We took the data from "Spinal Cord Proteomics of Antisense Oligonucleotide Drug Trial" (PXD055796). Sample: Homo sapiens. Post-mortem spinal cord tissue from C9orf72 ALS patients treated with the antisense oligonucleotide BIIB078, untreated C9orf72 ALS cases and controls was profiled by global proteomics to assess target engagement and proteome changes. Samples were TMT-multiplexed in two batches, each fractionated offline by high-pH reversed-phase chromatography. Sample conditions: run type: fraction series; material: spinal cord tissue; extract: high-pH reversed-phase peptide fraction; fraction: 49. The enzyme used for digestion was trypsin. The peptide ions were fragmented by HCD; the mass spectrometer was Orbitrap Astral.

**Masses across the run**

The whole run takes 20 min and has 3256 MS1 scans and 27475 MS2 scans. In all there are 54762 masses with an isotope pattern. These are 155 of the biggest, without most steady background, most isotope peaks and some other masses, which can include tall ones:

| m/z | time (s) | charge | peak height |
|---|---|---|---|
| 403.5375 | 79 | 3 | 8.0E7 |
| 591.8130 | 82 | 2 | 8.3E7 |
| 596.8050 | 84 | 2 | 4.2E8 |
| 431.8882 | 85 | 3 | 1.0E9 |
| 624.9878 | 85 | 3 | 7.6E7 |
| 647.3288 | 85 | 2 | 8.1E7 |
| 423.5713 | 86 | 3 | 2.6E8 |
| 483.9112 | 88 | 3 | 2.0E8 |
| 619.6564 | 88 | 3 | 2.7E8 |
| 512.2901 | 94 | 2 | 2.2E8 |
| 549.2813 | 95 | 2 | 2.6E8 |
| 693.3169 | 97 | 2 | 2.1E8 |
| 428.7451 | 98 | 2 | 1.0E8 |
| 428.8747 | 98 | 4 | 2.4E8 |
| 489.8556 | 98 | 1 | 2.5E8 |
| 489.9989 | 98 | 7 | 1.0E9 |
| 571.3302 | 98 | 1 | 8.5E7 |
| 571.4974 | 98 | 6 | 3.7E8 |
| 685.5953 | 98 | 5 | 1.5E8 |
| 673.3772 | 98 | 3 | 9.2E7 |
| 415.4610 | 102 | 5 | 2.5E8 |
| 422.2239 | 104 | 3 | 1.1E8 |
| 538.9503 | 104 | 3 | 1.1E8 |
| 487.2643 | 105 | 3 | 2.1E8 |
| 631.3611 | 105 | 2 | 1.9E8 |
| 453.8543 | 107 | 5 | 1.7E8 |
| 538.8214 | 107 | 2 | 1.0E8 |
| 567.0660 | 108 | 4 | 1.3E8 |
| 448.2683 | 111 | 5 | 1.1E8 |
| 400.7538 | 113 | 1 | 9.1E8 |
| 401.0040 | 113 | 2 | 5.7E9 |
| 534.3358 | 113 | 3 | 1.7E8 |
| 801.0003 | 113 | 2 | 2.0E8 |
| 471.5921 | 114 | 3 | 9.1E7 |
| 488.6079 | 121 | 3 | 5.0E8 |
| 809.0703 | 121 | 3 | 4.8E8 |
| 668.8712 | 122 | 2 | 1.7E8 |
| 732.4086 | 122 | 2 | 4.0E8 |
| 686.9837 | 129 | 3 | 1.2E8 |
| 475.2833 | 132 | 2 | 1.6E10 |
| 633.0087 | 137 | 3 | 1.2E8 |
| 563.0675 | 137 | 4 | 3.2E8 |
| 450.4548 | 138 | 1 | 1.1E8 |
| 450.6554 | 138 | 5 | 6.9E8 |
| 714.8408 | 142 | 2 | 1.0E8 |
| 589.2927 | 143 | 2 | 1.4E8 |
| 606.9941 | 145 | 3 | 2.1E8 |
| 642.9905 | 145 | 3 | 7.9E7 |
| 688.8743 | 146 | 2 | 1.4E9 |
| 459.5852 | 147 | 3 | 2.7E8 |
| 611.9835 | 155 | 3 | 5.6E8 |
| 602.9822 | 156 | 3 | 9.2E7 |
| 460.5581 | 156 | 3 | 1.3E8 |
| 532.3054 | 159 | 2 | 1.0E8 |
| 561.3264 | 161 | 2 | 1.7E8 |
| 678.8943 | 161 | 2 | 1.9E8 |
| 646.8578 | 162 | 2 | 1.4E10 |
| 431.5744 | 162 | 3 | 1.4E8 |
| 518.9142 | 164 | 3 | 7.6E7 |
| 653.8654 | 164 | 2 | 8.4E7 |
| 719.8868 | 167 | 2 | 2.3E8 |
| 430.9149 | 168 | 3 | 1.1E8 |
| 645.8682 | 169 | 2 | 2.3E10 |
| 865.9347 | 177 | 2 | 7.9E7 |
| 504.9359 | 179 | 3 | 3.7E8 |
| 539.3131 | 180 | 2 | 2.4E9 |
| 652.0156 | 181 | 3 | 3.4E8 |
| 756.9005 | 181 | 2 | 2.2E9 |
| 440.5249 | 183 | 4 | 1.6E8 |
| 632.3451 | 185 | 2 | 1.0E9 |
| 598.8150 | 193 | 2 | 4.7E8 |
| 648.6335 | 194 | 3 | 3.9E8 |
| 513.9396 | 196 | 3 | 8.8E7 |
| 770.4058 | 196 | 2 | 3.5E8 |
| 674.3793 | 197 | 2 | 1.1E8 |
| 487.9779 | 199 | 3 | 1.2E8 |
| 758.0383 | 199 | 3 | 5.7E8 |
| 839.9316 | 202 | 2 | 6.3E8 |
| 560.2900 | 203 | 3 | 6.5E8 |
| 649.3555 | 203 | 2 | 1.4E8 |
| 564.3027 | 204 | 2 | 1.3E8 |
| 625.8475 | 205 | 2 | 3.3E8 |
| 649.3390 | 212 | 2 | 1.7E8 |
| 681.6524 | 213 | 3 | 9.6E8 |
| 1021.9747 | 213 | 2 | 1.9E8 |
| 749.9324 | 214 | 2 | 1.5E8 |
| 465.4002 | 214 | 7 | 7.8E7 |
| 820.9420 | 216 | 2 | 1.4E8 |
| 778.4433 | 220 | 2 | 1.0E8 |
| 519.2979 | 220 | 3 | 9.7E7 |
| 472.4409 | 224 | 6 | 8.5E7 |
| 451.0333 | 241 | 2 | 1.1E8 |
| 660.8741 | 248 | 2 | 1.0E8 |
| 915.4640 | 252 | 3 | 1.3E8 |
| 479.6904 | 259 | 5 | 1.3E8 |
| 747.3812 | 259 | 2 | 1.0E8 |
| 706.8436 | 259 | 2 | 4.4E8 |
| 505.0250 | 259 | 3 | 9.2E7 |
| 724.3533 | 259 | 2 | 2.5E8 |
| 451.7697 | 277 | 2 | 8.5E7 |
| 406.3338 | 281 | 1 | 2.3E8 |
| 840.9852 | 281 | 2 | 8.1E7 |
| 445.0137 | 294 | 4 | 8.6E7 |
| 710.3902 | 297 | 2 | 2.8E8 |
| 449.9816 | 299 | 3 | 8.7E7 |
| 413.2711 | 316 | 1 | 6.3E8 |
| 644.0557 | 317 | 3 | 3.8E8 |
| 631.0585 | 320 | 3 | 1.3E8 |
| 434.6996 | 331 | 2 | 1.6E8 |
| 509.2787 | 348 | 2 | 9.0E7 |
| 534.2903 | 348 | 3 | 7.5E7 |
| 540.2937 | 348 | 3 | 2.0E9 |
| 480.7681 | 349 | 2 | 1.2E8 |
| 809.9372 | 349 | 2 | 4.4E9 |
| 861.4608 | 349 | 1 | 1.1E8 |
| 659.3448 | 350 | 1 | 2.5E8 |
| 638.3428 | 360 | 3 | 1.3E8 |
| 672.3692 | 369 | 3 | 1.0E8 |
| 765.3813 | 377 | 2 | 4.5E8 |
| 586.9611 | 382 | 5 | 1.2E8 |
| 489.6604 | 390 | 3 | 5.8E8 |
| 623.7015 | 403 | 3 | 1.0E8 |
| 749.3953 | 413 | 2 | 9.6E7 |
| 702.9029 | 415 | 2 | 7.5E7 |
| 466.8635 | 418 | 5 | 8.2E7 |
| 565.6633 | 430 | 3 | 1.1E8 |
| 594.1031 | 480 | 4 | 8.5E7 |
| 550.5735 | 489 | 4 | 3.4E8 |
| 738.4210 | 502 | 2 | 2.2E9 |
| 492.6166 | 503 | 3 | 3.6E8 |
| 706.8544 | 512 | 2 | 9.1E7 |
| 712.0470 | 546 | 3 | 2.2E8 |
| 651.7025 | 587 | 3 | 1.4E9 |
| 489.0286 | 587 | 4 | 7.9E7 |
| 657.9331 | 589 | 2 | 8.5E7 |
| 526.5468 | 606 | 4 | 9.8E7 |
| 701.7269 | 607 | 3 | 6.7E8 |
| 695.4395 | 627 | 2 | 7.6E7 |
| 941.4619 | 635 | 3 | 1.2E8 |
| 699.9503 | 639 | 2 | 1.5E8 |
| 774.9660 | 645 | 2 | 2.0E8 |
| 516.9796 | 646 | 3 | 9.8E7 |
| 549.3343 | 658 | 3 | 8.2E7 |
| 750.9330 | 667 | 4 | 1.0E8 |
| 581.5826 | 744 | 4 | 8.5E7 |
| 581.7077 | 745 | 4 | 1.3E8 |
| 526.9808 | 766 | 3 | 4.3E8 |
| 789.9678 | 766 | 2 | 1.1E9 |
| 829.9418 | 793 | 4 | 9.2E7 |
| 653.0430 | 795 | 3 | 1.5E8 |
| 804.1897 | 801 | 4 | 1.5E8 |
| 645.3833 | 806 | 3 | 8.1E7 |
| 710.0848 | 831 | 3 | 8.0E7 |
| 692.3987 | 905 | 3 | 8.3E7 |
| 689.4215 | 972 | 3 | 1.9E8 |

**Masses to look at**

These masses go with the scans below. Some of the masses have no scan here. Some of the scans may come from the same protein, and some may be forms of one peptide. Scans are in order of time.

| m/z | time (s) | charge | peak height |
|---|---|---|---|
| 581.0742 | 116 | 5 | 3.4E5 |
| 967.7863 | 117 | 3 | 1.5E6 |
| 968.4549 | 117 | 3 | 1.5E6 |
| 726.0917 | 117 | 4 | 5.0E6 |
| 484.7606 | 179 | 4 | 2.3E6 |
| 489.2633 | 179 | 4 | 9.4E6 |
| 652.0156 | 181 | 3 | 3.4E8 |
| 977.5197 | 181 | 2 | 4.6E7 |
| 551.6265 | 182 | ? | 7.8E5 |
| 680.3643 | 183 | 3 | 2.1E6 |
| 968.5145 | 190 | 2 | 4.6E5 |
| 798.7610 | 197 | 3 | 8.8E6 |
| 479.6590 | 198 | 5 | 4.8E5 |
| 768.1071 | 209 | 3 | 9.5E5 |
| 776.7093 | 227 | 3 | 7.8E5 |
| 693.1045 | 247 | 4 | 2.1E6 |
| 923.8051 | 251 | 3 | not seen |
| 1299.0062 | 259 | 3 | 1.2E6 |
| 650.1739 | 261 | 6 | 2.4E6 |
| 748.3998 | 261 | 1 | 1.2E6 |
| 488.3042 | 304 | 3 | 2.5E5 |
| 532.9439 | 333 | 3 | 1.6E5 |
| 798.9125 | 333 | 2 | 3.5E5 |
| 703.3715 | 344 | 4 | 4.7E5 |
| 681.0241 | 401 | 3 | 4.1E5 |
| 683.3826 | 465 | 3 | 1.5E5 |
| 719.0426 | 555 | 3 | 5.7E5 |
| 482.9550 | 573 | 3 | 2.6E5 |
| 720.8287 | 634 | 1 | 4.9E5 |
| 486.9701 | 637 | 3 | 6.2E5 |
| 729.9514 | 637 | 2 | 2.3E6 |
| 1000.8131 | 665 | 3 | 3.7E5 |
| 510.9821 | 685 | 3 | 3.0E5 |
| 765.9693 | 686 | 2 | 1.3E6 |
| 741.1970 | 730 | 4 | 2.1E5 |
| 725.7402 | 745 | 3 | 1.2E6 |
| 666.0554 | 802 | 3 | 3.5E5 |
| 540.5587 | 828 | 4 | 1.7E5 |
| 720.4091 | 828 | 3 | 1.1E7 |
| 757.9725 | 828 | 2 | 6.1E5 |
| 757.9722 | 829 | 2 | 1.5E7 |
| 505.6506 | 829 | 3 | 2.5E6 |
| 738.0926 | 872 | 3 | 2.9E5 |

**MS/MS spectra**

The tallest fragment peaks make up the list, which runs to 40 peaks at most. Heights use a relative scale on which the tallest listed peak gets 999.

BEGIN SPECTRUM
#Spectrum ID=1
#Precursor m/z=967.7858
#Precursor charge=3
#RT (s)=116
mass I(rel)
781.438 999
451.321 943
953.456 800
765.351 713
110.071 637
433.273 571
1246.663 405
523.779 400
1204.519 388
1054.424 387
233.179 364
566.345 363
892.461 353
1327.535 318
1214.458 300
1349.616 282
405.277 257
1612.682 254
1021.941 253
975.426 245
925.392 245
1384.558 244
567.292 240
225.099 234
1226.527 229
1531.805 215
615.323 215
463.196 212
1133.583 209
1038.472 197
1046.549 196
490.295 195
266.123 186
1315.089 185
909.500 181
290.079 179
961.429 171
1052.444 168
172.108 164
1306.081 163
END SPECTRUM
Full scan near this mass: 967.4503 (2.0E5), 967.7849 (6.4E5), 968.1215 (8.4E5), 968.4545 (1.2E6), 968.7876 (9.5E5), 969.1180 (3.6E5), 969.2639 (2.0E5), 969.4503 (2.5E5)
Plausible peptides:
- [+304.2071]-QGC[+57.0215]DC[+57.0215]EC[+57.0215]LGGGRISHQSQDK[+304.2071] isolated at M+1 | probable, 90%
Source protein: 14 kDa phosphohistidine phosphatase (PHPT1, Q9NRX4)
Explained peaks: imm. H (110.071), internal SH (225.099), internal HQ (266.123), internal C[+57.0215]E (290.079), a1 (405.277), b1 (433.273), y1 (451.321), b2 (490.295), y6 2+ (523.779), y2 (566.345), y7 2+ (567.292), y8-NH3 2+ (615.323), b4 (765.351), y4 (781.438), y5-NH3 (892.461), y5 (909.500), b5 (925.392), y6 (1046.549), b6 (1054.424), y7 (1133.583), b7 (1214.458), y8 (1246.663), b8 (1327.535), b9 (1384.558)

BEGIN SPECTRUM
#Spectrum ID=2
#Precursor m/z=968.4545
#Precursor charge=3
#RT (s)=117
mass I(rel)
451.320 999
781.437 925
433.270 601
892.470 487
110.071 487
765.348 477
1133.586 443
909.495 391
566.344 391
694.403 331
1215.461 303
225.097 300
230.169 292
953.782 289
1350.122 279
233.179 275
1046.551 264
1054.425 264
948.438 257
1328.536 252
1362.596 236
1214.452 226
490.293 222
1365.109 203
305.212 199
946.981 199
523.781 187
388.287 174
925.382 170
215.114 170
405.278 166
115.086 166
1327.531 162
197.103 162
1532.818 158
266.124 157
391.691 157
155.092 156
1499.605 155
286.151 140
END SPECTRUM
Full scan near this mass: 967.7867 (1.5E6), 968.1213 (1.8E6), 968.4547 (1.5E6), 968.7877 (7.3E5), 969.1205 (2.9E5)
Plausible peptides:
- [+304.2071]-QGC[+57.0215]DC[+57.0215]EC[+57.0215]LGGGRISHQSQDK[+304.2071] isolated at M+3 | probable, 90%
Source protein: 14 kDa phosphohistidine phosphatase (PHPT1, Q9NRX4)
Explained peaks: imm. H (110.071), internal SH-CO (197.103), internal SH (225.097), internal HQ (266.124), tag ion (305.212), a1 (405.278), b1 (433.270), y1 (451.320), b2 (490.293), y6 2+ (523.781), y2 (566.344), y3 (694.403), b4 (765.348), y4 (781.437), y5-NH3 (892.470), y5 (909.495), b5 (925.382), y6 (1046.551), b6 (1054.425), y7 (1133.586), b7 (1214.452), b7 13C (1215.461), b8 (1327.531), b8 13C (1328.536)

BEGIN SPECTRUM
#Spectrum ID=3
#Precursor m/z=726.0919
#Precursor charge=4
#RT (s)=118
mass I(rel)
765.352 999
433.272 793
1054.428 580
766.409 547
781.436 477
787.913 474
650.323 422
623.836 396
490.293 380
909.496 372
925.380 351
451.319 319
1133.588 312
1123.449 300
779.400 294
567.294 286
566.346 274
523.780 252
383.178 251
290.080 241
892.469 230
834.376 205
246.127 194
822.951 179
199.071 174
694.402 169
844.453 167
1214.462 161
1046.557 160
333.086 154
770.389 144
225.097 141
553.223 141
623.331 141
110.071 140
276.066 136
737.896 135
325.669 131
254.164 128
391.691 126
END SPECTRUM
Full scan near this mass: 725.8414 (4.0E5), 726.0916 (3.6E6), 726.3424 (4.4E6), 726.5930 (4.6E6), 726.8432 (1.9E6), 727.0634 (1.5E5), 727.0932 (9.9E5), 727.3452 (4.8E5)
Plausible peptides:
- [+304.2071]-QGC[+57.0215]DC[+57.0215]EC[+57.0215]LGGGR[+0.9840]ISHQSQDK[+304.2071] | probable, 90%
Source protein: 14 kDa phosphohistidine phosphatase (PHPT1, Q9NRX4)
Explained peaks: imm. H (110.071), internal SH (225.097), internal C[+57.0215]D (276.066), internal C[+57.0215]E (290.080), internal GC[+57.0215]D (333.086), b1 (433.272), y1 (451.319), b2 (490.293), y6 2+ (523.780), y2 (566.346), y7 2+ (567.294), y8 2+ (623.836), b3 (650.323), y3 (694.402), b4 (765.352), y12-NH3 2+ (779.400), y4 (781.436), y12 2+ (787.913), y13 2+ (844.453), y5-NH3 (892.469), y5 (909.496), b5 (925.380), y6 (1046.557), b6 (1054.428), y7 (1133.588), b7 (1214.462)

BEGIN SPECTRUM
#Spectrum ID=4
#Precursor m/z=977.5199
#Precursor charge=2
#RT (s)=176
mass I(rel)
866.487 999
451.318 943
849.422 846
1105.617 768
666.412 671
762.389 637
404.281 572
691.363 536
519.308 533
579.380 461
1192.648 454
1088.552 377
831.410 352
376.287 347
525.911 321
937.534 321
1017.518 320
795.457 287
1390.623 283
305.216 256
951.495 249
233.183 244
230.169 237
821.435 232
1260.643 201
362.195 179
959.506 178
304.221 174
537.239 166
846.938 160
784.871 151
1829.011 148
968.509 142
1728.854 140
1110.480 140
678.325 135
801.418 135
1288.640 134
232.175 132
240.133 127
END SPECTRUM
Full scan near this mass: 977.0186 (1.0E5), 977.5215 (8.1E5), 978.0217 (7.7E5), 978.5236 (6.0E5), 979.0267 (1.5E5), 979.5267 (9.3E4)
Plausible peptides:
- [+304.2071]-VN[+0.9840]GDASPAAAESGAK[+304.2071] | confident, 99%
Source protein: Myristoylated alanine-rich C-kinase substrate (MARCKS, P29966)
Explained peaks: internal PAA (240.133), tag ion (305.216), a1 (376.287), b1 (404.281), y1 (451.318), b2 (519.308), y3 (579.380), y4 (666.412), b4 (691.363), b5 (762.389), y5 (795.457), a6 (821.435), b6-H2O (831.410), b6 (849.422), y6 (866.487), y7 (937.534), p-H2O 2+ (968.509), b8 (1017.518), b9 (1088.552), y9 (1105.617), y10 (1192.648), a11 (1260.643), b11 (1288.640)

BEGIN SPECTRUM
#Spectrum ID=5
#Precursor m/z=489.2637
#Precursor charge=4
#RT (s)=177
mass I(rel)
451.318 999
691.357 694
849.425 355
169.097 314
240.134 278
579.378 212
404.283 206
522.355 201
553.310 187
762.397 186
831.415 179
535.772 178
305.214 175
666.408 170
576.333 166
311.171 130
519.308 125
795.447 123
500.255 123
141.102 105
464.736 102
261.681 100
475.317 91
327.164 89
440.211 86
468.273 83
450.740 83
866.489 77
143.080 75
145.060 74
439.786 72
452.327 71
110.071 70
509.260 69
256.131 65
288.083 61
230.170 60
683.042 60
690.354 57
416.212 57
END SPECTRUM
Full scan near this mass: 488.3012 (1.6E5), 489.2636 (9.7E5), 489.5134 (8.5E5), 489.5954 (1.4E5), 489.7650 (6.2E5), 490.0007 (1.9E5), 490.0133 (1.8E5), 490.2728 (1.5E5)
Same neutral mass as scan 4, at another charge and at about the same time. Recurring here: scan 4's b4, b5, b6, y1, y3, y4, y5 and y6.
Plausible peptides:
- [+304.2071]-VN[+0.9840]GDASPAAAESGAK[+304.2071] | confident, 99%
Source protein: Myristoylated alanine-rich C-kinase substrate (MARCKS, P29966)
Explained peaks: internal PA-CO (141.102), internal AA (143.080), internal SG (145.060), internal PA (169.097), internal PAA (240.134), internal ASP (256.131), y2 2+ (261.681), internal N[+0.9840]GD (288.083), tag ion (305.214), internal PAAA (311.171), internal ASPA (327.164), b1 (404.283), internal PAAAE (440.211), y1 (451.318), b2 (519.308), y2 (522.355), y9 2+ (553.310), b3 (576.333), y3 (579.378), y4 (666.408), b4 (691.357), b5 (762.397), y5 (795.447), b6-H2O (831.415), b6 (849.425), y6 (866.489)

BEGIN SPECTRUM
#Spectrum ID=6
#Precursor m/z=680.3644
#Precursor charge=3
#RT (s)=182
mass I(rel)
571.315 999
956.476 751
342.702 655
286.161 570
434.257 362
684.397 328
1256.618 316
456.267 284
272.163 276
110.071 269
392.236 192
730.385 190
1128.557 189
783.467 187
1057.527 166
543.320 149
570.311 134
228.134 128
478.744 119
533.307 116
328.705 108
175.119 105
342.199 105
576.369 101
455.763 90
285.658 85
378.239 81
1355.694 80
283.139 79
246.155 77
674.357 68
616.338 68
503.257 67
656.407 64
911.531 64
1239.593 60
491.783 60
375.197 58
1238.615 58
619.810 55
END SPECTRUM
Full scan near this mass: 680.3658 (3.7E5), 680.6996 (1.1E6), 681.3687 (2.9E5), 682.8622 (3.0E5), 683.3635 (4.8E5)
Plausible peptides:
- [+304.2071]-EHLVQATPENLQEAR | confident, 99%
Source protein: Inter-alpha-trypsin inhibitor heavy chain H3 (ITIH3, Q06033)
Explained peaks: imm. H (110.071), y1 (175.119), internal VQ (228.134), y2 (246.155), b2 2+ (286.161), b3 2+ (342.702), y3 (375.197), b4 2+ (392.236), b1 (434.257), b5 2+ (456.267), y8 2+ (478.744), b6 2+ (491.783), y4 (503.257), b7-H2O 2+ (533.307), a2 (543.320), b2 (571.315), y5 (616.338), y11-H2O 2+ (619.810), a3 (656.407), p-H2O 3+ (674.357), b3 (684.397), y6 (730.385), b4 (783.467), b5 (911.531), y8 (956.476), y9 (1057.527), y10 (1128.557), y11-H2O (1238.615), y11-NH3 (1239.593), y11 (1256.618), y12 (1355.694)

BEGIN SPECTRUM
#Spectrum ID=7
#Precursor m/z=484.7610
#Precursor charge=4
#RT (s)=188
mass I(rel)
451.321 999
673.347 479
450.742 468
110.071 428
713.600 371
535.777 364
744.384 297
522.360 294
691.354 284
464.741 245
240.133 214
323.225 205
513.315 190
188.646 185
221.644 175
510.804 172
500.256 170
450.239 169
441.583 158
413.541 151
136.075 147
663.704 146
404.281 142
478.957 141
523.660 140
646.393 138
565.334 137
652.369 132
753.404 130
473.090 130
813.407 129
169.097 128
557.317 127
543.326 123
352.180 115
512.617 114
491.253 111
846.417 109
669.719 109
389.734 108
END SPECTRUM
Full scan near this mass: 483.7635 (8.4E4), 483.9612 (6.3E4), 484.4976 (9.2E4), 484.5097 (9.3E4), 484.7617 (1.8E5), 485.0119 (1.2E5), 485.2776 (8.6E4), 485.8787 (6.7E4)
Plausible peptides:
- [+304.2071]-VN[-17.0265]GDASPAAAESGAK[+304.2071] | possible, 40%
Source protein: Myristoylated alanine-rich C-kinase substrate (MARCKS, P29966), if the peptide is right
Explained peaks: internal PAA (240.133), b1 (404.281), y1 (451.321), y2 (522.360), b4 (673.347), b5 (744.384), b6-H2O (813.407)

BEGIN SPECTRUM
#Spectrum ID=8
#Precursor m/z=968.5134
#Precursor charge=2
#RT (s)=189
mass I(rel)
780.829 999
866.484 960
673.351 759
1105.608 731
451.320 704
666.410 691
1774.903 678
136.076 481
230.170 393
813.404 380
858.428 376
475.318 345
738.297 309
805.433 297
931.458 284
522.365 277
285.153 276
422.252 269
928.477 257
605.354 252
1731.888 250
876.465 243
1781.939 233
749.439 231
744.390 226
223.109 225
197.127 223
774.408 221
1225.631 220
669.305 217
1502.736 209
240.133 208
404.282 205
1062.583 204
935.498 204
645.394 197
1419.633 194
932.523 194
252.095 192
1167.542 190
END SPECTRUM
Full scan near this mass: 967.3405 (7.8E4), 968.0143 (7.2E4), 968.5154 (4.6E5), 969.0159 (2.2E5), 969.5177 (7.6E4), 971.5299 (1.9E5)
Compared with scan 4, the neutral mass is about 18.01 Da lighter. Recurring here: that scan's b1, y1, y4, y6 and y9. Moved by the same mass: scan 4's b4 to 673.351, b5 to 744.390.
Plausible peptides:
- [+304.2071]-VN[-17.0265]GDASPAAAESGAK[+304.2071] | likely, 70%
Source protein: Myristoylated alanine-rich C-kinase substrate (MARCKS, P29966), if the peptide is right
Explained peaks: internal PAA (240.133), b1 (404.282), y1 (451.320), y2 (522.365), y4 (666.410), b4 (673.351), b5 (744.390), b6-H2O (813.404), y6 (866.484), b7 (928.477), y9 (1105.608)

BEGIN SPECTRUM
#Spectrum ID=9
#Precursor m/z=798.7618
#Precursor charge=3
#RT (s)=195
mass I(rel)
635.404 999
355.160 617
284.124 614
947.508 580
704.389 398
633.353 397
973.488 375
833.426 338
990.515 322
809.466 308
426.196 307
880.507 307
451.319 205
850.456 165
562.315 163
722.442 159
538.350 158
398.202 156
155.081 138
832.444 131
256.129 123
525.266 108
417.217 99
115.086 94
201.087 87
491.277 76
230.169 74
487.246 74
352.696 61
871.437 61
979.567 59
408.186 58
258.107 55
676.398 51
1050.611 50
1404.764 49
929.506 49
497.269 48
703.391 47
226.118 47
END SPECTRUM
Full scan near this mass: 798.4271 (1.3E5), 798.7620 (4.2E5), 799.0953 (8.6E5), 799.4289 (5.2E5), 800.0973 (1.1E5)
Plausible peptides:
- [+304.2071]-GEAAAER[+0.9840]PGEAAVASSPSK[+304.2071] | probable, 90%
Source protein: Myristoylated alanine-rich C-kinase substrate (MARCKS, P29966)
Explained peaks: internal PG (155.081), internal EA (201.087), internal GEA (258.107), internal PGE (284.124), internal PGEA (355.160), internal PGEAA (426.196), y1 (451.319), b7-NH3 2+ (487.246), b2 (491.277), internal PGEAAV (525.266), y2 (538.350), b3 (562.315), b4 (633.353), y3 (635.404), a5 (676.398), b5 (704.389), y4 (722.442), y5 (809.466), b6 (833.426), b16-H2O 2+ (871.437), y6 (880.507), b7-NH3 (973.488), y7 (979.567), b7 (990.515), y8 (1050.611), y12 (1404.764)

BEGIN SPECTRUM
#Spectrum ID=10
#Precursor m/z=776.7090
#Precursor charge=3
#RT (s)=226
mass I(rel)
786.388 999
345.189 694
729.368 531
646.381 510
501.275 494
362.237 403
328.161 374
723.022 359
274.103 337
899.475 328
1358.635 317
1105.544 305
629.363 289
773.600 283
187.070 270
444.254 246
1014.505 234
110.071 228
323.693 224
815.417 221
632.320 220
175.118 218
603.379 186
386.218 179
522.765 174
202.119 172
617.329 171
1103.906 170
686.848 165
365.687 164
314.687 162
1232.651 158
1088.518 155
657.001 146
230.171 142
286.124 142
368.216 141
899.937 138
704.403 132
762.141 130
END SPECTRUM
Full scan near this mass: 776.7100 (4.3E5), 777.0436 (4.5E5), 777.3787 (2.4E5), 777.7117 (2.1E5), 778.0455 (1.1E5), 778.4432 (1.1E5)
Plausible peptides: not identified

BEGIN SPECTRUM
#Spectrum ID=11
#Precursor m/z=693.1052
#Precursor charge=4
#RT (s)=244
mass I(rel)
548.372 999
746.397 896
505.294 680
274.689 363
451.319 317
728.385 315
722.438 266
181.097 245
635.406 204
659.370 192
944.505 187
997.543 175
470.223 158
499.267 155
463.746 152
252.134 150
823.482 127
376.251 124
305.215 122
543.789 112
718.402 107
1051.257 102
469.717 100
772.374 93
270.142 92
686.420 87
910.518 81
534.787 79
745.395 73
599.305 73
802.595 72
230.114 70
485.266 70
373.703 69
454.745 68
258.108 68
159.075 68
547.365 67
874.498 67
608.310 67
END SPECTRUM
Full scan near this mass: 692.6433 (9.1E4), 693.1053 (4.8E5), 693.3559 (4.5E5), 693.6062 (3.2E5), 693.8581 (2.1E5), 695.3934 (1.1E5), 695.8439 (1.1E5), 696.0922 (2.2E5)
Plausible peptides:
- [+304.2071]-AEPGSPTAAEGEAASAASSTSSPK[+304.2071] | confident, 99%
Source protein: Myristoylated alanine-rich C-kinase substrate (MARCKS, P29966)
Explained peaks: internal AS (159.075), internal AAS (230.114), internal PTA-H2O (252.134), internal AEG (258.108), internal PTA (270.142), y2 2+ (274.689), tag ion (305.215), b1 (376.251), y1 (451.319), internal PTAAE (470.223), b2 (505.294), y8 2+ (534.787), y2 (548.372), y3 (635.406), b4 (659.370), a5 (718.402), y4 (722.438), b5-H2O (728.385), b5 (746.397), y5 (823.482), y6 (910.518), b7 (944.505), y7 (997.543)

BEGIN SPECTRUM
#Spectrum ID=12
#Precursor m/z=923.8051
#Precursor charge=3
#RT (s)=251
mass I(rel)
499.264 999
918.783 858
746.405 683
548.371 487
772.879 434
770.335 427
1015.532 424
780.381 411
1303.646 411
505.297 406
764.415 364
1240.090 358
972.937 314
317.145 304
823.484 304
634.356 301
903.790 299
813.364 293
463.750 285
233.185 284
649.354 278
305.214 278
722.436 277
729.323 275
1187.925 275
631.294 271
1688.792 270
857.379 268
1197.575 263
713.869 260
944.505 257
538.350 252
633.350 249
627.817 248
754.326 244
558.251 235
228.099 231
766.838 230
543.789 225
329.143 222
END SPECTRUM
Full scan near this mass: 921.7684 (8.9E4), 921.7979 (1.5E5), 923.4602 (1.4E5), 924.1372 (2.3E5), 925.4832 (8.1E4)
The same neutral mass as scan 11, at another charge and at about the same time. The peaks in common include scan 11's b2, b5, b7, y2, y4 and y5.
Plausible peptides:
- [+304.2071]-AEPGSPTAAEGEAASAASSTSSPK[+304.2071] | probable, 90%
Source protein: Myristoylated alanine-rich C-kinase substrate (MARCKS, P29966)
Explained peaks: tag ion (305.214), internal SAAS (317.145), internal AAEG (329.143), b2 (505.297), y2 (548.371), y11 2+ (649.354), y4 (722.436), b5 (746.405), y5 (823.484), b7 (944.505), b8 (1015.532), y23 2+ (1197.575)

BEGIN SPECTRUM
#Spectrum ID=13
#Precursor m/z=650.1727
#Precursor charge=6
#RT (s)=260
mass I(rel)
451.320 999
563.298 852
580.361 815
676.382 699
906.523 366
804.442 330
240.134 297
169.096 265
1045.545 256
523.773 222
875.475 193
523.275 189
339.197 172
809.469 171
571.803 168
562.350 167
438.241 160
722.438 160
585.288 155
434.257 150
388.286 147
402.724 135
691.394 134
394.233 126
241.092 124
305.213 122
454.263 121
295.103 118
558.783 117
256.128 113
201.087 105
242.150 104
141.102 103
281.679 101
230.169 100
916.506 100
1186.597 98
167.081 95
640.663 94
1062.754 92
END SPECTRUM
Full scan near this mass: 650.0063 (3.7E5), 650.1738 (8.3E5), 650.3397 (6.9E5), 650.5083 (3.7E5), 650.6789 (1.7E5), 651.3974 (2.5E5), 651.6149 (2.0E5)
Plausible peptides:
- [+304.2071]-EELQANGSAPAADK[+304.2071]EEPAAAGSGAASPSAAEK[+304.2071] isolated at M+1 | probable, 90%
Source protein: Myristoylated alanine-rich C-kinase substrate (MARCKS, P29966)
Explained peaks: internal AP-CO (141.102), internal AP (169.096), internal AE (201.087), internal APA (240.134), internal LQ (242.150), internal SAP (256.128), y2-H2O 2+ (281.679), tag ion (305.213), b1 (434.257), y1 (451.320), y2-H2O (562.350), b2 (563.298), y2 (580.361), b3 (676.382), internal K[+304.2071]EE (691.394), y4 (722.438), b4 (804.442), y5 (809.469), b5 (875.475), y6 (906.523), internal PAADK[+304.2071]E (916.506), b9-H2O (1186.597)

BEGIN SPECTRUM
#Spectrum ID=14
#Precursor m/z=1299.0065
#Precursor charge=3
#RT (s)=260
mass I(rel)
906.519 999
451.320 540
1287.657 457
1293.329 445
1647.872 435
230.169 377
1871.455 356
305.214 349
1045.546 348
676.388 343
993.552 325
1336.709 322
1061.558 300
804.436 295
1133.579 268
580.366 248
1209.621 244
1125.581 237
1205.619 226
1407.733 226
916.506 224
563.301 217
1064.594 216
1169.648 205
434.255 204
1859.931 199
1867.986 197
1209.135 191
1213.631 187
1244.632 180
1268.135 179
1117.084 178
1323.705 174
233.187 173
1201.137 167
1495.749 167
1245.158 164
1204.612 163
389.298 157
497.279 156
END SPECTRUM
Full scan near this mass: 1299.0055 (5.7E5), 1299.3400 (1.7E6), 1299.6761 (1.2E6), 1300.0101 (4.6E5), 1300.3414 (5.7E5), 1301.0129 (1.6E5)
Plausible peptides:
- [+304.2071]-EELQANGSAPAADK[+304.2071]EEPAAAGSGAASPSAAEK[+304.2071] | probable, 90%
Source protein: Myristoylated alanine-rich C-kinase substrate (MARCKS, P29966)
Explained peaks: tag ion (305.214), b1 (434.255), y1 (451.320), y7 2+ (497.279), b2 (563.301), y2 (580.366), b3 (676.388), b4 (804.436), y6 (906.519), internal PAADK[+304.2071]E (916.506), y7 (993.552), y8 (1064.594), b8 (1133.579), b9 (1204.612), b9 13C (1205.619), b18 2+ (1209.135), b19 2+ (1244.632), p-NH3 3+ (1293.329), y12 (1336.709), y13 (1407.733)

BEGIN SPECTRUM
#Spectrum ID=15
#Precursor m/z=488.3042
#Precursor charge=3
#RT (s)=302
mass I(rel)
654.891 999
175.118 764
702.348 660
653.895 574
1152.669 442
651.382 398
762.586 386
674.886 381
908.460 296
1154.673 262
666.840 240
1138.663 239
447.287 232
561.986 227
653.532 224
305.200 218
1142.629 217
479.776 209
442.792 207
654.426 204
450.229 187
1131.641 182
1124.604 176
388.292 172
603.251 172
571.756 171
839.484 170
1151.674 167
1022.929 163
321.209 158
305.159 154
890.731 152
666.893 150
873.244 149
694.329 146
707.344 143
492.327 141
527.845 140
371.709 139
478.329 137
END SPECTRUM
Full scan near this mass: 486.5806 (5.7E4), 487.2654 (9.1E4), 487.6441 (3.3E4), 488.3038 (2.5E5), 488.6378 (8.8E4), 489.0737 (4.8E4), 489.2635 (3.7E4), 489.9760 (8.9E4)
Plausible peptides:
- [+304.2071]-FK[+304.2071]VASFR | probable, 90%
Source protein: Phosphatidylethanolamine-binding protein 1 (PEBP1, P30086)
Explained peaks: y1 (175.118), y2-NH3 (305.159), b2 2+ (442.792), b3 2+ (492.327), b4 2+ (527.845)

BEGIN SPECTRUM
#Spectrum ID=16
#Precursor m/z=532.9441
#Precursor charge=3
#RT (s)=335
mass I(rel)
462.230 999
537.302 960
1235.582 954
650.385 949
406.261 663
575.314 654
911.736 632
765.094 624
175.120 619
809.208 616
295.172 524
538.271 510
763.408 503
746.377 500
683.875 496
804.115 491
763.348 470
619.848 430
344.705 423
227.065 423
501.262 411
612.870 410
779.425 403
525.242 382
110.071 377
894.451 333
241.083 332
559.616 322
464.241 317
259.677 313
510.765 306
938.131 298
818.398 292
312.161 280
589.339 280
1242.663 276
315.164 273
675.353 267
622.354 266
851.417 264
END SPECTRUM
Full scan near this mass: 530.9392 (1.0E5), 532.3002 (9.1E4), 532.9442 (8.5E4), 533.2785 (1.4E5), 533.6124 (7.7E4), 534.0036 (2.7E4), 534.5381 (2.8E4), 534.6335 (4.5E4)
Plausible peptides:
- [+304.2071]-TMLEDQLEGTR | confident, 99%
Source protein: Girdin (CCDC88A, Q3V6T2)
Explained peaks: y1 (175.120), b1 (406.261), y4 (462.230), b2 (537.302), y5 (575.314), b3 (650.385), b4 (779.425), y7 (818.398), b5 (894.451)

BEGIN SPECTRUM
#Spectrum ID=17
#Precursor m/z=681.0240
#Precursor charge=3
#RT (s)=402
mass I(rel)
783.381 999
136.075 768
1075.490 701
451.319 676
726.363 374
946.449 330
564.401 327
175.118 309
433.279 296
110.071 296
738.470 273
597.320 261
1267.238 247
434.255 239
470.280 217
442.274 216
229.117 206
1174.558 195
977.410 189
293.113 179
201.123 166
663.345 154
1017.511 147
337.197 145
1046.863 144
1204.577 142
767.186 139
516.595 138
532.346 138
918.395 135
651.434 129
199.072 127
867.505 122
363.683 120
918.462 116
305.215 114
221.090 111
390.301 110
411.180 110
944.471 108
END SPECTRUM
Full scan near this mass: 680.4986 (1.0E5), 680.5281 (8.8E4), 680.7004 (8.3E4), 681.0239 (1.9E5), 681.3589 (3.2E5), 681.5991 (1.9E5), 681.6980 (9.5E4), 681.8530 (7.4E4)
Plausible peptides:
- [+304.2071]-EYEGYEVESSLK[+304.2071] | confident, 99%
Source protein: Melanoma inhibitory activity protein 2 (MIA2, Q96PC5) (or a close relative)
Explained peaks: imm. Y (136.075), internal SL (201.123), internal GY (221.090), internal EV (229.117), internal YE (293.113), tag ion (305.215), b1 (434.255), y1 (451.319), y2 (564.401), b2 (597.320), y3 (651.434), b3 (726.363), y4 (738.470), b4 (783.381), y5 (867.505), b5 (946.449), b6 (1075.490), b7 (1174.558)

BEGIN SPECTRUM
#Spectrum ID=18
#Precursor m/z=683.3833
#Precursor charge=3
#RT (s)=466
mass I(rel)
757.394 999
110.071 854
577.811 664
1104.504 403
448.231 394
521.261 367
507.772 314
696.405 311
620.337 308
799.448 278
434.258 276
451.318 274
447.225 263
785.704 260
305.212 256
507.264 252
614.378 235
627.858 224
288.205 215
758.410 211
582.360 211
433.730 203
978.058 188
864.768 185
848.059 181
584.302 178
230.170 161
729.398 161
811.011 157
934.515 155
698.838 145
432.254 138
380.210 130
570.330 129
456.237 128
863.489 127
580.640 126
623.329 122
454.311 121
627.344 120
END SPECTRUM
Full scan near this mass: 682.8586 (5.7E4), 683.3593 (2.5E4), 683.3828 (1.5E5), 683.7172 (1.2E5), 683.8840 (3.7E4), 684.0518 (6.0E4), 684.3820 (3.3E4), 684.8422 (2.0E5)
Plausible peptides:
- [+304.2071]-EWHHFLVVNMK[+304.2071] | confident, 99%
Source protein: Phosphatidylethanolamine-binding protein 1 (PEBP1, P30086)
Explained peaks: imm. H (110.071), tag ion (305.212), b1 (434.258), y1 (451.318), b5 2+ (521.261), b6 2+ (577.811), y2 (582.360), b2 (620.337), b7 2+ (627.344), y3 (696.405), a3 (729.398), b3 (757.394), y10-NH3 2+ (799.448)

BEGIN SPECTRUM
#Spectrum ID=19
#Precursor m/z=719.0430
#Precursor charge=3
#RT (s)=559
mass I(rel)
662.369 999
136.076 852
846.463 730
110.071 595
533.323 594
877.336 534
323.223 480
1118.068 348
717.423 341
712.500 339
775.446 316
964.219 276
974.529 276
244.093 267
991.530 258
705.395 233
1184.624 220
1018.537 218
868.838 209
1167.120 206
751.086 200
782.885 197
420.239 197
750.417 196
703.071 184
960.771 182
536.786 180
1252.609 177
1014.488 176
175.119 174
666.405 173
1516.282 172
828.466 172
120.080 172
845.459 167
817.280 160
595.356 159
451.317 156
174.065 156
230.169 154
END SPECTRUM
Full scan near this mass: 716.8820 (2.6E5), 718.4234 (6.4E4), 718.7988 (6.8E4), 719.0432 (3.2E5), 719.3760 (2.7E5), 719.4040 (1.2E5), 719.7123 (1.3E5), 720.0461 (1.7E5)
Plausible peptides:
- [+304.2071]-DLEIQDYQESGATLIR | confident, 99%
Source protein: Non-homologous end-joining factor 1 (NHEJ1, Q9H9Q4)
Explained peaks: imm. Y (136.076), y1 (175.119), internal QD (244.093), b1 (420.239), b2 (533.323), b3 (662.369), y7 (717.423), b4 (775.446), y8-H2O (828.466), y8 (846.463), y9 (974.529), b6 (1018.537), y11 (1252.609)

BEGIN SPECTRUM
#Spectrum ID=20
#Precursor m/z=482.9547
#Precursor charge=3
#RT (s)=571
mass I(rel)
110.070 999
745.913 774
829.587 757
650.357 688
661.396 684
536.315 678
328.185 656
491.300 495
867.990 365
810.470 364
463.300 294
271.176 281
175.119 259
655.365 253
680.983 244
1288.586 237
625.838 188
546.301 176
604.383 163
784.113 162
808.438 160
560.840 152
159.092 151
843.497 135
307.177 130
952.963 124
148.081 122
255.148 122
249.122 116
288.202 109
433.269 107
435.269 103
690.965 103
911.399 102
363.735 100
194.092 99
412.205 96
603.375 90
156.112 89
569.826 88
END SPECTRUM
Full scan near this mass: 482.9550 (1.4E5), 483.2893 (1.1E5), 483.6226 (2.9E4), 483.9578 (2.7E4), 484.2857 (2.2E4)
Plausible peptides:
- [+304.2071]-WLGLHTFIR | confident, 99%
Source protein: Two pore channel protein 1 (TPCN1, Q9ULQ1)
Explained peaks: imm. H (110.070), imm. W (159.092), y1 (175.119), internal TF (249.122), y2-NH3 (271.176), y2 (288.202), y5-H2O 2+ (328.185), y3 (435.269), a1 (463.300), b1 (491.300), y4 (536.315), b2 (604.383), y5-H2O (655.365), b3 (661.396), y7 (843.497)

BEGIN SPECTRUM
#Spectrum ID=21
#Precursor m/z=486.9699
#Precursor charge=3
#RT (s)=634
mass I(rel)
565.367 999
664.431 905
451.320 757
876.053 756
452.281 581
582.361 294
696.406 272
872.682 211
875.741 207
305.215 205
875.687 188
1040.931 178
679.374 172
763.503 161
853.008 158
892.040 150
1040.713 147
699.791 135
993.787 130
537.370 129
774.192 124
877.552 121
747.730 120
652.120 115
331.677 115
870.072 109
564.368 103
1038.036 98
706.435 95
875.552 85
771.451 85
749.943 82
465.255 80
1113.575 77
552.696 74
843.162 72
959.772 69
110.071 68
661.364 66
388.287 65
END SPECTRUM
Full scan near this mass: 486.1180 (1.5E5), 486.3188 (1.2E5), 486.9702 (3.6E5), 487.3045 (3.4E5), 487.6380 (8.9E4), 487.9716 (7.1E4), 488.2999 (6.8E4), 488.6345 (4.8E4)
Compared with scan 18, this peptide measures about 589.24 Da lighter. The peaks in common include scan 18's y1, y2 and y3.
Plausible peptides:
- [+304.2071]-FLVVNMK[+304.2071] | confident, 99%
Source protein: Phosphatidylethanolamine-binding protein 1 (PEBP1, P30086)
Explained peaks: tag ion (305.215), y1 (451.320), b1 (452.281), a2 (537.370), b2 (565.367), y2 (582.361), b3 (664.431), y3-NH3 (679.374), y3 (696.406), b4 (763.503), b5 (877.552)

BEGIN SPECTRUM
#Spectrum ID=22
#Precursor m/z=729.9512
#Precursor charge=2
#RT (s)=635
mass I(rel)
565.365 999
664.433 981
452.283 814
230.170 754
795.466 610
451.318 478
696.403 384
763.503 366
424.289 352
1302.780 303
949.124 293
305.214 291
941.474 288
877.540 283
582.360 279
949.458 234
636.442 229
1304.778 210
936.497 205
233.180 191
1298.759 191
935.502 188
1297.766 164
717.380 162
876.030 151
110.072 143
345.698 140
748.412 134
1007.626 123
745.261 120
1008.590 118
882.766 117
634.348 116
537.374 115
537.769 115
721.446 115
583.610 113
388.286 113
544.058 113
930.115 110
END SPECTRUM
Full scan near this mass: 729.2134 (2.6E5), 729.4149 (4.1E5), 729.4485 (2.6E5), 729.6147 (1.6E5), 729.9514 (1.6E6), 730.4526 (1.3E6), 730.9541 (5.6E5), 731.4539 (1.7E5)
The same neutral mass as scan 21, at another charge and at about the same time. Recurring here: that scan's b1, b2, b3, b4, b5, y1, y2 and y3.
Plausible peptides:
- [+304.2071]-FLVVNMK[+304.2071] | confident, 99%
Source protein: Phosphatidylethanolamine-binding protein 1 (PEBP1, P30086)
Explained peaks: tag ion (305.214), a1 (424.289), y1 (451.318), b1 (452.283), a2 (537.374), b2 (565.365), y2 (582.360), a3 (636.442), b3 (664.433), y3 (696.403), p-NH3 2+ (721.446), b4 (763.503), y4 (795.466), b5 (877.540), y6 (1007.626), b6 (1008.590)

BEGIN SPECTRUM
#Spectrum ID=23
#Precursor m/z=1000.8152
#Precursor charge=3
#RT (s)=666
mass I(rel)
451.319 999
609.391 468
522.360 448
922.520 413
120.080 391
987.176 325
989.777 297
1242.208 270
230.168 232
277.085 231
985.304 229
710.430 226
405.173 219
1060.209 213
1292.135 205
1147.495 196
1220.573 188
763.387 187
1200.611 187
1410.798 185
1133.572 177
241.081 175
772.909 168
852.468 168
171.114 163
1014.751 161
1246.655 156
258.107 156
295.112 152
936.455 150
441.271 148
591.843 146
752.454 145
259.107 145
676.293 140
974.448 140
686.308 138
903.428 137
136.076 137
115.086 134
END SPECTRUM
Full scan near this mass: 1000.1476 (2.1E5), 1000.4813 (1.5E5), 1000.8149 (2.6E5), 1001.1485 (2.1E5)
Plausible peptides:
- AVDFQEAQSYADDNSLLFM[+15.9949]ETSAK[+304.2071] | likely, 80%
Source protein: Ras-related protein Rab-5A (RAB5A, P20339), if the peptide is right
Explained peaks: imm. F (120.080), imm. Y (136.076), b2 (171.114), internal FQE (405.173), y1 (451.319), y2 (522.360), y3 (609.391), y4 (710.430), y6-CH4SO (922.520), y7 (1133.572), y19 2+ (1220.573), y8 (1246.655)

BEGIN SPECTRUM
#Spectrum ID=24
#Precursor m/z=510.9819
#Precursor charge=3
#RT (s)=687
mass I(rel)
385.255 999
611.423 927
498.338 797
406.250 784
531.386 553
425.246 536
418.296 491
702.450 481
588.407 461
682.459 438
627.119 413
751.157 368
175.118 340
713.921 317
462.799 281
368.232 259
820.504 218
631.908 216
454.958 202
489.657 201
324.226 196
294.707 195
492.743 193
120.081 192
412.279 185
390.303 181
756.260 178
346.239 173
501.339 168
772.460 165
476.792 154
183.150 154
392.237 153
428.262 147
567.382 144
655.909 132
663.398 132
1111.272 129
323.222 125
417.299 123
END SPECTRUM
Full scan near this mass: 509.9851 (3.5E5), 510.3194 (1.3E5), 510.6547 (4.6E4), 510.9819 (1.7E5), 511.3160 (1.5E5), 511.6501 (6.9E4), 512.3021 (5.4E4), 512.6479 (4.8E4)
Plausible peptides:
- [+304.2071]-LIGNM[+15.9949]ALLPIR | confident, 99%
Source protein: Actin-related protein 2/3 complex subunit 3 (ARPC3, O15145)
Explained peaks: y1 (175.118), internal LLP (324.226), y3-NH3 (368.232), y3 (385.255), a1 (390.303), b1 (418.296), y4 (498.338), b2 (531.386), b3 (588.407), y5 (611.423), y6 (682.459), b4 (702.450)

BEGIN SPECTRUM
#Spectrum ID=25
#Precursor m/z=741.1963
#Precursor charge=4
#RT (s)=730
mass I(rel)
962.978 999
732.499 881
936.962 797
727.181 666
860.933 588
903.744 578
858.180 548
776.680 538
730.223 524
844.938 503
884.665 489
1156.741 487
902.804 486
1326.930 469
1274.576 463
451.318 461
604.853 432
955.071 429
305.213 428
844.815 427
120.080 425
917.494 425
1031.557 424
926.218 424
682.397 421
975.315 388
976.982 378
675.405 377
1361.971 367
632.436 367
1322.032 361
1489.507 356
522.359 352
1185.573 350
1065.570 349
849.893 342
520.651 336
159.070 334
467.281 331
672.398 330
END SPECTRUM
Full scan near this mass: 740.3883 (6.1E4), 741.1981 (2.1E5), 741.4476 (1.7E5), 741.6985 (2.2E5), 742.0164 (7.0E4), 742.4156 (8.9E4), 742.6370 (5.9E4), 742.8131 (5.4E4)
Plausible peptides:
- [+304.2071]-FLQEVNSLIQK[+304.2071]PSHPLAK[+304.2071] | possible, 60%
Source protein: Probable E3 ubiquitin-protein ligase HECTD4 (HECTD4, Q9Y4D8), if the peptide is right
Explained peaks: imm. F (120.080), tag ion (305.213), y1 (451.318), y2 (522.359), b3-H2O (675.405), y4 (732.499), b11 2+ (955.071)

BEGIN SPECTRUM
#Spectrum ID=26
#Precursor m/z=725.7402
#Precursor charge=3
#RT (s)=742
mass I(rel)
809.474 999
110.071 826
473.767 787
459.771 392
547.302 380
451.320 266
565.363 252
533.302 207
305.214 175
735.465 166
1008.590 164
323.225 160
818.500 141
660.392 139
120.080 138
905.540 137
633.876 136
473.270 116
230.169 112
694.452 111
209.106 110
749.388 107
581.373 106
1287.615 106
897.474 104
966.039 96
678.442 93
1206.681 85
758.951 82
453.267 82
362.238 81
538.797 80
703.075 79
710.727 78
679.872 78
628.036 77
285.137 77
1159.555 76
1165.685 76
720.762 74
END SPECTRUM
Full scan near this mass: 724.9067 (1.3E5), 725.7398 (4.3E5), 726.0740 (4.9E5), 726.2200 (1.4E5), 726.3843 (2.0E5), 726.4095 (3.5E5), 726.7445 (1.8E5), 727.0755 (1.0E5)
Plausible peptides:
- [+304.2071]-YLLDHFLSM[+15.9949]GINK[+304.2071] | confident, 99%
Source protein: Kinesin-like protein KIF21A (KIF21A, Q7Z4S6)
Explained peaks: imm. H (110.071), imm. F (120.080), tag ion (305.214), y1 (451.320), b5 2+ (473.767), y7-NH3 2+ (533.302), b6 2+ (547.302), y2 (565.363), y3 (678.442), b3 (694.452), y4 (735.465), b10 2+ (749.388), b4 (809.474), y5-CH4SO (818.500), y6-CH4SO (905.540), y8-CH4SO (1165.685), b7 (1206.681)

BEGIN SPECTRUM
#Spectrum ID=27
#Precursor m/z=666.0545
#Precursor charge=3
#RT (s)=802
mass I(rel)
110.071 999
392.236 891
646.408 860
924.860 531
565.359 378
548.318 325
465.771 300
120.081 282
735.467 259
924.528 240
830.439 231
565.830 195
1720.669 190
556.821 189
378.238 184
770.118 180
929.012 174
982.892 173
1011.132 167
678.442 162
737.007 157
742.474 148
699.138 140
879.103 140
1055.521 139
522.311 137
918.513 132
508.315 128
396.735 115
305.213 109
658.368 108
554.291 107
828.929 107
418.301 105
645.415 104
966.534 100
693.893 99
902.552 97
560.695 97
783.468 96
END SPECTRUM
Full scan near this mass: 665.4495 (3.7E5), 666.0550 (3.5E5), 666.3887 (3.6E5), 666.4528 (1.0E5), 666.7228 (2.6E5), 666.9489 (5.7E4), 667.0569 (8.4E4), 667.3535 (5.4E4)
Compared with scan 26, the neutral mass is about 179.06 Da lighter. Shared peaks include that scan's y2, y3 and y4.
Plausible peptides:
- [+304.2071]-LLDHFLSMGINK[+304.2071] | confident, 99%
Source protein: Kinesin-like protein KIF21A (KIF21A, Q7Z4S6)
Explained peaks: imm. H (110.071), imm. F (120.081), tag ion (305.213), b4 2+ (392.236), b1 (418.301), b5 2+ (465.771), b6 2+ (522.311), b7-H2O 2+ (556.821), y2 (565.359), b7 2+ (565.830), b3 (646.408), y3 (678.442), y4 (735.467), b4 (783.468)

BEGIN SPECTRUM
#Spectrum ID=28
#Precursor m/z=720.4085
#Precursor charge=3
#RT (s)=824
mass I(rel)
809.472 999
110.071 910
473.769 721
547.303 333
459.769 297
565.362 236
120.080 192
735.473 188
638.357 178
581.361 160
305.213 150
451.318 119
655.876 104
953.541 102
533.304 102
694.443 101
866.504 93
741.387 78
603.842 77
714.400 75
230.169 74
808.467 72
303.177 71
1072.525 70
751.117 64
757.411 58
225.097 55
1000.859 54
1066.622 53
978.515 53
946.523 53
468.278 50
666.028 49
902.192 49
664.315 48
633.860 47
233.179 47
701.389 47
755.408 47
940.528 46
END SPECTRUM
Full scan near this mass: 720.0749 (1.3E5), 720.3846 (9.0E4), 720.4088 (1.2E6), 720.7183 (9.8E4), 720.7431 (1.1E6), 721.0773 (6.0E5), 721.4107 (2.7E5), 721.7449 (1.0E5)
Against scan 26, the neutral mass is about 16.00 Da lighter. The peaks in common include that scan's b3, b4, b5 2+, b6 2+, y1, y2 and y4. Moved by the same mass, divided by the ion's charge: scan 26's b10 2+ to 741.387.
Plausible peptides:
- [+304.2071]-YLLDHFLSMGINK[+304.2071] | confident, 99%
Source protein: Kinesin-like protein KIF21A (KIF21A, Q7Z4S6)
Explained peaks: imm. H (110.071), imm. F (120.080), tag ion (305.213), y1 (451.318), b1 (468.278), b5 2+ (473.769), b6 2+ (547.303), y2 (565.362), b2 (581.361), b7 2+ (603.842), b8-H2O 2+ (638.357), b3 (694.443), p-H2O 3+ (714.400), y4 (735.473), b10 2+ (741.387), b4 (809.472), y5 (866.504), b5 (946.523), y6 (953.541), y7 (1066.622)

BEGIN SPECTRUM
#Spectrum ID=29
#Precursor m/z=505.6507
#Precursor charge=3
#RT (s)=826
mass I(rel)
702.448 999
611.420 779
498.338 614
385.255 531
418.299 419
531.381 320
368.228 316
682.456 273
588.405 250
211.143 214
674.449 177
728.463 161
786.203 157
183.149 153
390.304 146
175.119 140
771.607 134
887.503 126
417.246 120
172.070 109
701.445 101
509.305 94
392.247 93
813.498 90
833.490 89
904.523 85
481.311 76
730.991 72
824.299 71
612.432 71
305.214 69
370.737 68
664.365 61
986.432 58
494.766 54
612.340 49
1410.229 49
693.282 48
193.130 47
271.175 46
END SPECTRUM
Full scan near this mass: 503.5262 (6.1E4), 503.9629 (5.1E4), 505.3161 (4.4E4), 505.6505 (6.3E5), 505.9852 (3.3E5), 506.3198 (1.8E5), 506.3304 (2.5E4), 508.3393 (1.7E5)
Relative to scan 24, this peptide measures about 15.99 Da lighter. The peaks in common include that scan's b2, b3, b4, y1, y3, y4, y5 and y6.
Plausible peptides:
- [+304.2071]-LIGNMALLPIR | confident, 99%
Source protein: Actin-related protein 2/3 complex subunit 3 (ARPC3, O15145)
Explained peaks: internal GN (172.070), y1 (175.119), internal LP-CO (183.149), y3 2+ (193.130), internal LP (211.143), y2-NH3 (271.175), tag ion (305.214), y3-NH3 (368.228), y3 (385.255), a1 (390.304), b1 (418.299), y4-NH3 (481.311), y4 (498.338), b2 (531.381), b3 (588.405), y5 (611.420), a4 (674.449), y6 (682.456), b4 (702.448), y7 (813.498), b5 (833.490), b6-NH3 (887.503), b6 (904.523)

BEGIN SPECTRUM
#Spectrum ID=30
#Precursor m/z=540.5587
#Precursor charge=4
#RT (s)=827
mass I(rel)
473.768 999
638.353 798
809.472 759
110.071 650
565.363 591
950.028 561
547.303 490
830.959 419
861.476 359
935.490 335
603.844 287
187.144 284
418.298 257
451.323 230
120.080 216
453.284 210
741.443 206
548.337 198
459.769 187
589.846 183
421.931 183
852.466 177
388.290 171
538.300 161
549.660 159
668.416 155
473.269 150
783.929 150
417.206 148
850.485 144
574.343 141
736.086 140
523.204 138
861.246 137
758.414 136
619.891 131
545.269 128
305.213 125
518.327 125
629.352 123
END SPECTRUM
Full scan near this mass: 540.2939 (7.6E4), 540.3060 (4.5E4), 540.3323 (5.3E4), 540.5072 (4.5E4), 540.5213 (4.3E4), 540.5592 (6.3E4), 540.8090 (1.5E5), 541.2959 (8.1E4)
The same neutral mass as scan 28, in a different charge state and at about the same time. Shared peaks include scan 28's b4, b5 2+, b6 2+, b7 2+, y1 and y2.
Plausible peptides:
- [+304.2071]-YLLDHFLSMGINK[+304.2071] | confident, 98%
Source protein: Kinesin-like protein KIF21A (KIF21A, Q7Z4S6)
Explained peaks: imm. H (110.071), imm. F (120.080), tag ion (305.213), y1 (451.323), b5 2+ (473.768), b6-H2O 2+ (538.300), b6 2+ (547.303), y2-NH3 (548.337), y2 (565.363), b7 2+ (603.844), b8-H2O 2+ (638.353), b4 (809.472)

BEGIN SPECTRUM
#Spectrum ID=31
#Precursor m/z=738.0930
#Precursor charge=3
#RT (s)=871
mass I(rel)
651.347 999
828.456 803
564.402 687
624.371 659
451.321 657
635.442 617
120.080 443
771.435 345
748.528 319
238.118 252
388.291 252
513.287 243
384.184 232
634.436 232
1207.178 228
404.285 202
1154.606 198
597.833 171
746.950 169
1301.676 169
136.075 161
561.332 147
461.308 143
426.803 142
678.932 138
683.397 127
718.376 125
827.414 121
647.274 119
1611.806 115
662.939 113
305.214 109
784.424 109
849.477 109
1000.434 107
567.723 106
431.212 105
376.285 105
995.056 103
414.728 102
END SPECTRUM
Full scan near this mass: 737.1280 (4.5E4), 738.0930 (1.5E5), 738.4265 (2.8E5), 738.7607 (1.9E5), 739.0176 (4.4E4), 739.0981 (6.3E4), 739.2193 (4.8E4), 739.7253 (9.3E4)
Plausible peptides:
- [+304.2071]-VGYFGPTQFYIALK[+304.2071] | confident, 99%
Source protein: RalBP1-associated Eps domain-containing protein 2 (REPS2, Q8NFH8)
Explained peaks: imm. F (120.080), imm. Y (136.075), tag ion (305.214), a1 (376.285), b1 (404.285), y1 (451.321), b2 (461.308), y2 (564.402), b3 (624.371), y3 (635.442), y4 (748.528), b4 (771.435), b5 (828.456), b8 (1154.606), b9 (1301.676)

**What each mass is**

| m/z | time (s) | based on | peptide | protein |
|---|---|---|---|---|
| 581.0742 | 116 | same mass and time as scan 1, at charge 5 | [+304.2071]-QGC[+57.0215]DC[+57.0215]EC[+57.0215]LGGGRISHQSQDK[+304.2071] isolated at M+1 | PHPT1 |
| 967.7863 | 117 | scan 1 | [+304.2071]-QGC[+57.0215]DC[+57.0215]EC[+57.0215]LGGGRISHQSQDK[+304.2071] isolated at M+1 | PHPT1 |
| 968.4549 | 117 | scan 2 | [+304.2071]-QGC[+57.0215]DC[+57.0215]EC[+57.0215]LGGGRISHQSQDK[+304.2071] isolated at M+3 | PHPT1 |
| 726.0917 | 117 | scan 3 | [+304.2071]-QGC[+57.0215]DC[+57.0215]EC[+57.0215]LGGGR[+0.9840]ISHQSQDK[+304.2071] | PHPT1 |
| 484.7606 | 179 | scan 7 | [+304.2071]-VN[-17.0265]GDASPAAAESGAK[+304.2071] (only a guess) | MARCKS, if the peptide is right |
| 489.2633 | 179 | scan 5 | [+304.2071]-VN[+0.9840]GDASPAAAESGAK[+304.2071] | MARCKS |
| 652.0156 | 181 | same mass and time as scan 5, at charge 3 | [+304.2071]-VN[+0.9840]GDASPAAAESGAK[+304.2071] | MARCKS |
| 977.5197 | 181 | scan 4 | [+304.2071]-VN[+0.9840]GDASPAAAESGAK[+304.2071] | MARCKS |
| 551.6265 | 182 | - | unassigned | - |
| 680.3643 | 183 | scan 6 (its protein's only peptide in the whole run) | [+304.2071]-EHLVQATPENLQEAR | ITIH3 (rests on one peptide) |
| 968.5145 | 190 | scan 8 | [+304.2071]-VN[-17.0265]GDASPAAAESGAK[+304.2071] (uncertain) | MARCKS, if the peptide is right |
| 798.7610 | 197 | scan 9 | [+304.2071]-GEAAAER[+0.9840]PGEAAVASSPSK[+304.2071] | MARCKS |
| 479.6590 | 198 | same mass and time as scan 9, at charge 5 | [+304.2071]-GEAAAER[+0.9840]PGEAAVASSPSK[+304.2071] | MARCKS |
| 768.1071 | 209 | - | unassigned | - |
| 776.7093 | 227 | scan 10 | unassigned | - |
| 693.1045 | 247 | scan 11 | [+304.2071]-AEPGSPTAAEGEAASAASSTSSPK[+304.2071] | MARCKS |
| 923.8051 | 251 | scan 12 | [+304.2071]-AEPGSPTAAEGEAASAASSTSSPK[+304.2071] | MARCKS |
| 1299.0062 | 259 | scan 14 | [+304.2071]-EELQANGSAPAADK[+304.2071]EEPAAAGSGAASPSAAEK[+304.2071] | MARCKS |
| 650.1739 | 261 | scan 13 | [+304.2071]-EELQANGSAPAADK[+304.2071]EEPAAAGSGAASPSAAEK[+304.2071] isolated at M+1 | MARCKS |
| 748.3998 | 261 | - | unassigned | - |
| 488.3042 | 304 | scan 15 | [+304.2071]-FK[+304.2071]VASFR | PEBP1 |
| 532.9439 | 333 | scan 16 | [+304.2071]-TMLEDQLEGTR | CCDC88A |
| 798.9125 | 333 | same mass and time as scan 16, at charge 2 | [+304.2071]-TMLEDQLEGTR | CCDC88A |
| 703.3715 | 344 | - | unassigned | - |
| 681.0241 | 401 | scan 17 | [+304.2071]-EYEGYEVESSLK[+304.2071] | MIA2 (or a close relative) |
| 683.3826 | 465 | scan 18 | [+304.2071]-EWHHFLVVNMK[+304.2071] | PEBP1 |
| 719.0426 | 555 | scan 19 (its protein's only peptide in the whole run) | [+304.2071]-DLEIQDYQESGATLIR | NHEJ1 (rests on one peptide) |
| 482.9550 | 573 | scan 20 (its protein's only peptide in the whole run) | [+304.2071]-WLGLHTFIR | TPCN1 (rests on one peptide) |
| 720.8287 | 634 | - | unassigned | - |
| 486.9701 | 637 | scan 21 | [+304.2071]-FLVVNMK[+304.2071] | PEBP1 |
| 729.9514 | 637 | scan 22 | [+304.2071]-FLVVNMK[+304.2071] | PEBP1 |
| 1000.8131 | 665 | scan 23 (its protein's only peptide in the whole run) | AVDFQEAQSYADDNSLLFM[+15.9949]ETSAK[+304.2071] (uncertain) | RAB5A, if the peptide is right (rests on one peptide) |
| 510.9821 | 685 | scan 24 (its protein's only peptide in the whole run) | [+304.2071]-LIGNM[+15.9949]ALLPIR | ARPC3 (rests on one peptide) |
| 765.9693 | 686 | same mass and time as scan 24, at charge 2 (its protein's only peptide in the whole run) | [+304.2071]-LIGNM[+15.9949]ALLPIR | ARPC3 (rests on one peptide) |
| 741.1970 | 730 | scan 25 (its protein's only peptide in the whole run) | [+304.2071]-FLQEVNSLIQK[+304.2071]PSHPLAK[+304.2071] (uncertain) | HECTD4, if the peptide is right (rests on one peptide) |
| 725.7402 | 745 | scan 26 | [+304.2071]-YLLDHFLSM[+15.9949]GINK[+304.2071] | KIF21A |
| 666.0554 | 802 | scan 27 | [+304.2071]-LLDHFLSMGINK[+304.2071] | KIF21A |
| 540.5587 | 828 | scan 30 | [+304.2071]-YLLDHFLSMGINK[+304.2071] | KIF21A |
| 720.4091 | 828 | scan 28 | [+304.2071]-YLLDHFLSMGINK[+304.2071] | KIF21A |
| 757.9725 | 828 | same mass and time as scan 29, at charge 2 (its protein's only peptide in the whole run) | [+304.2071]-LIGNMALLPIR | ARPC3 (rests on one peptide) |
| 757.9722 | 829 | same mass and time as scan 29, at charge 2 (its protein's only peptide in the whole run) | [+304.2071]-LIGNMALLPIR | ARPC3 (rests on one peptide) |
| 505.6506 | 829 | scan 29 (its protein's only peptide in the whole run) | [+304.2071]-LIGNMALLPIR | ARPC3 (rests on one peptide) |
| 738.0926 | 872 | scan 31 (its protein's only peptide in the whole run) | [+304.2071]-VGYFGPTQFYIALK[+304.2071] | REPS2 (rests on one peptide) |

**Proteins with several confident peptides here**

- Scans 4, 5, 9, 11, 12, 13 and 14: 4 peptides of Myristoylated alanine-rich C-kinase substrate (MARCKS, P29966). These scans cover residues 12-30, 41-87 and 114-137 of its 332 residues. Scans 7 and 8 may belong here too.
- Scans 15, 18, 21 and 22: 3 peptides of Phosphatidylethanolamine-binding protein 1 (PEBP1, P30086). These scans cover residues 83-93 and 149-155 of its 187 residues.
- Scans 26, 27, 28 and 30: 2 peptides of Kinesin-like protein KIF21A (KIF21A, Q7Z4S6). These scans cover residues 1039-1051 of its 1674 residues.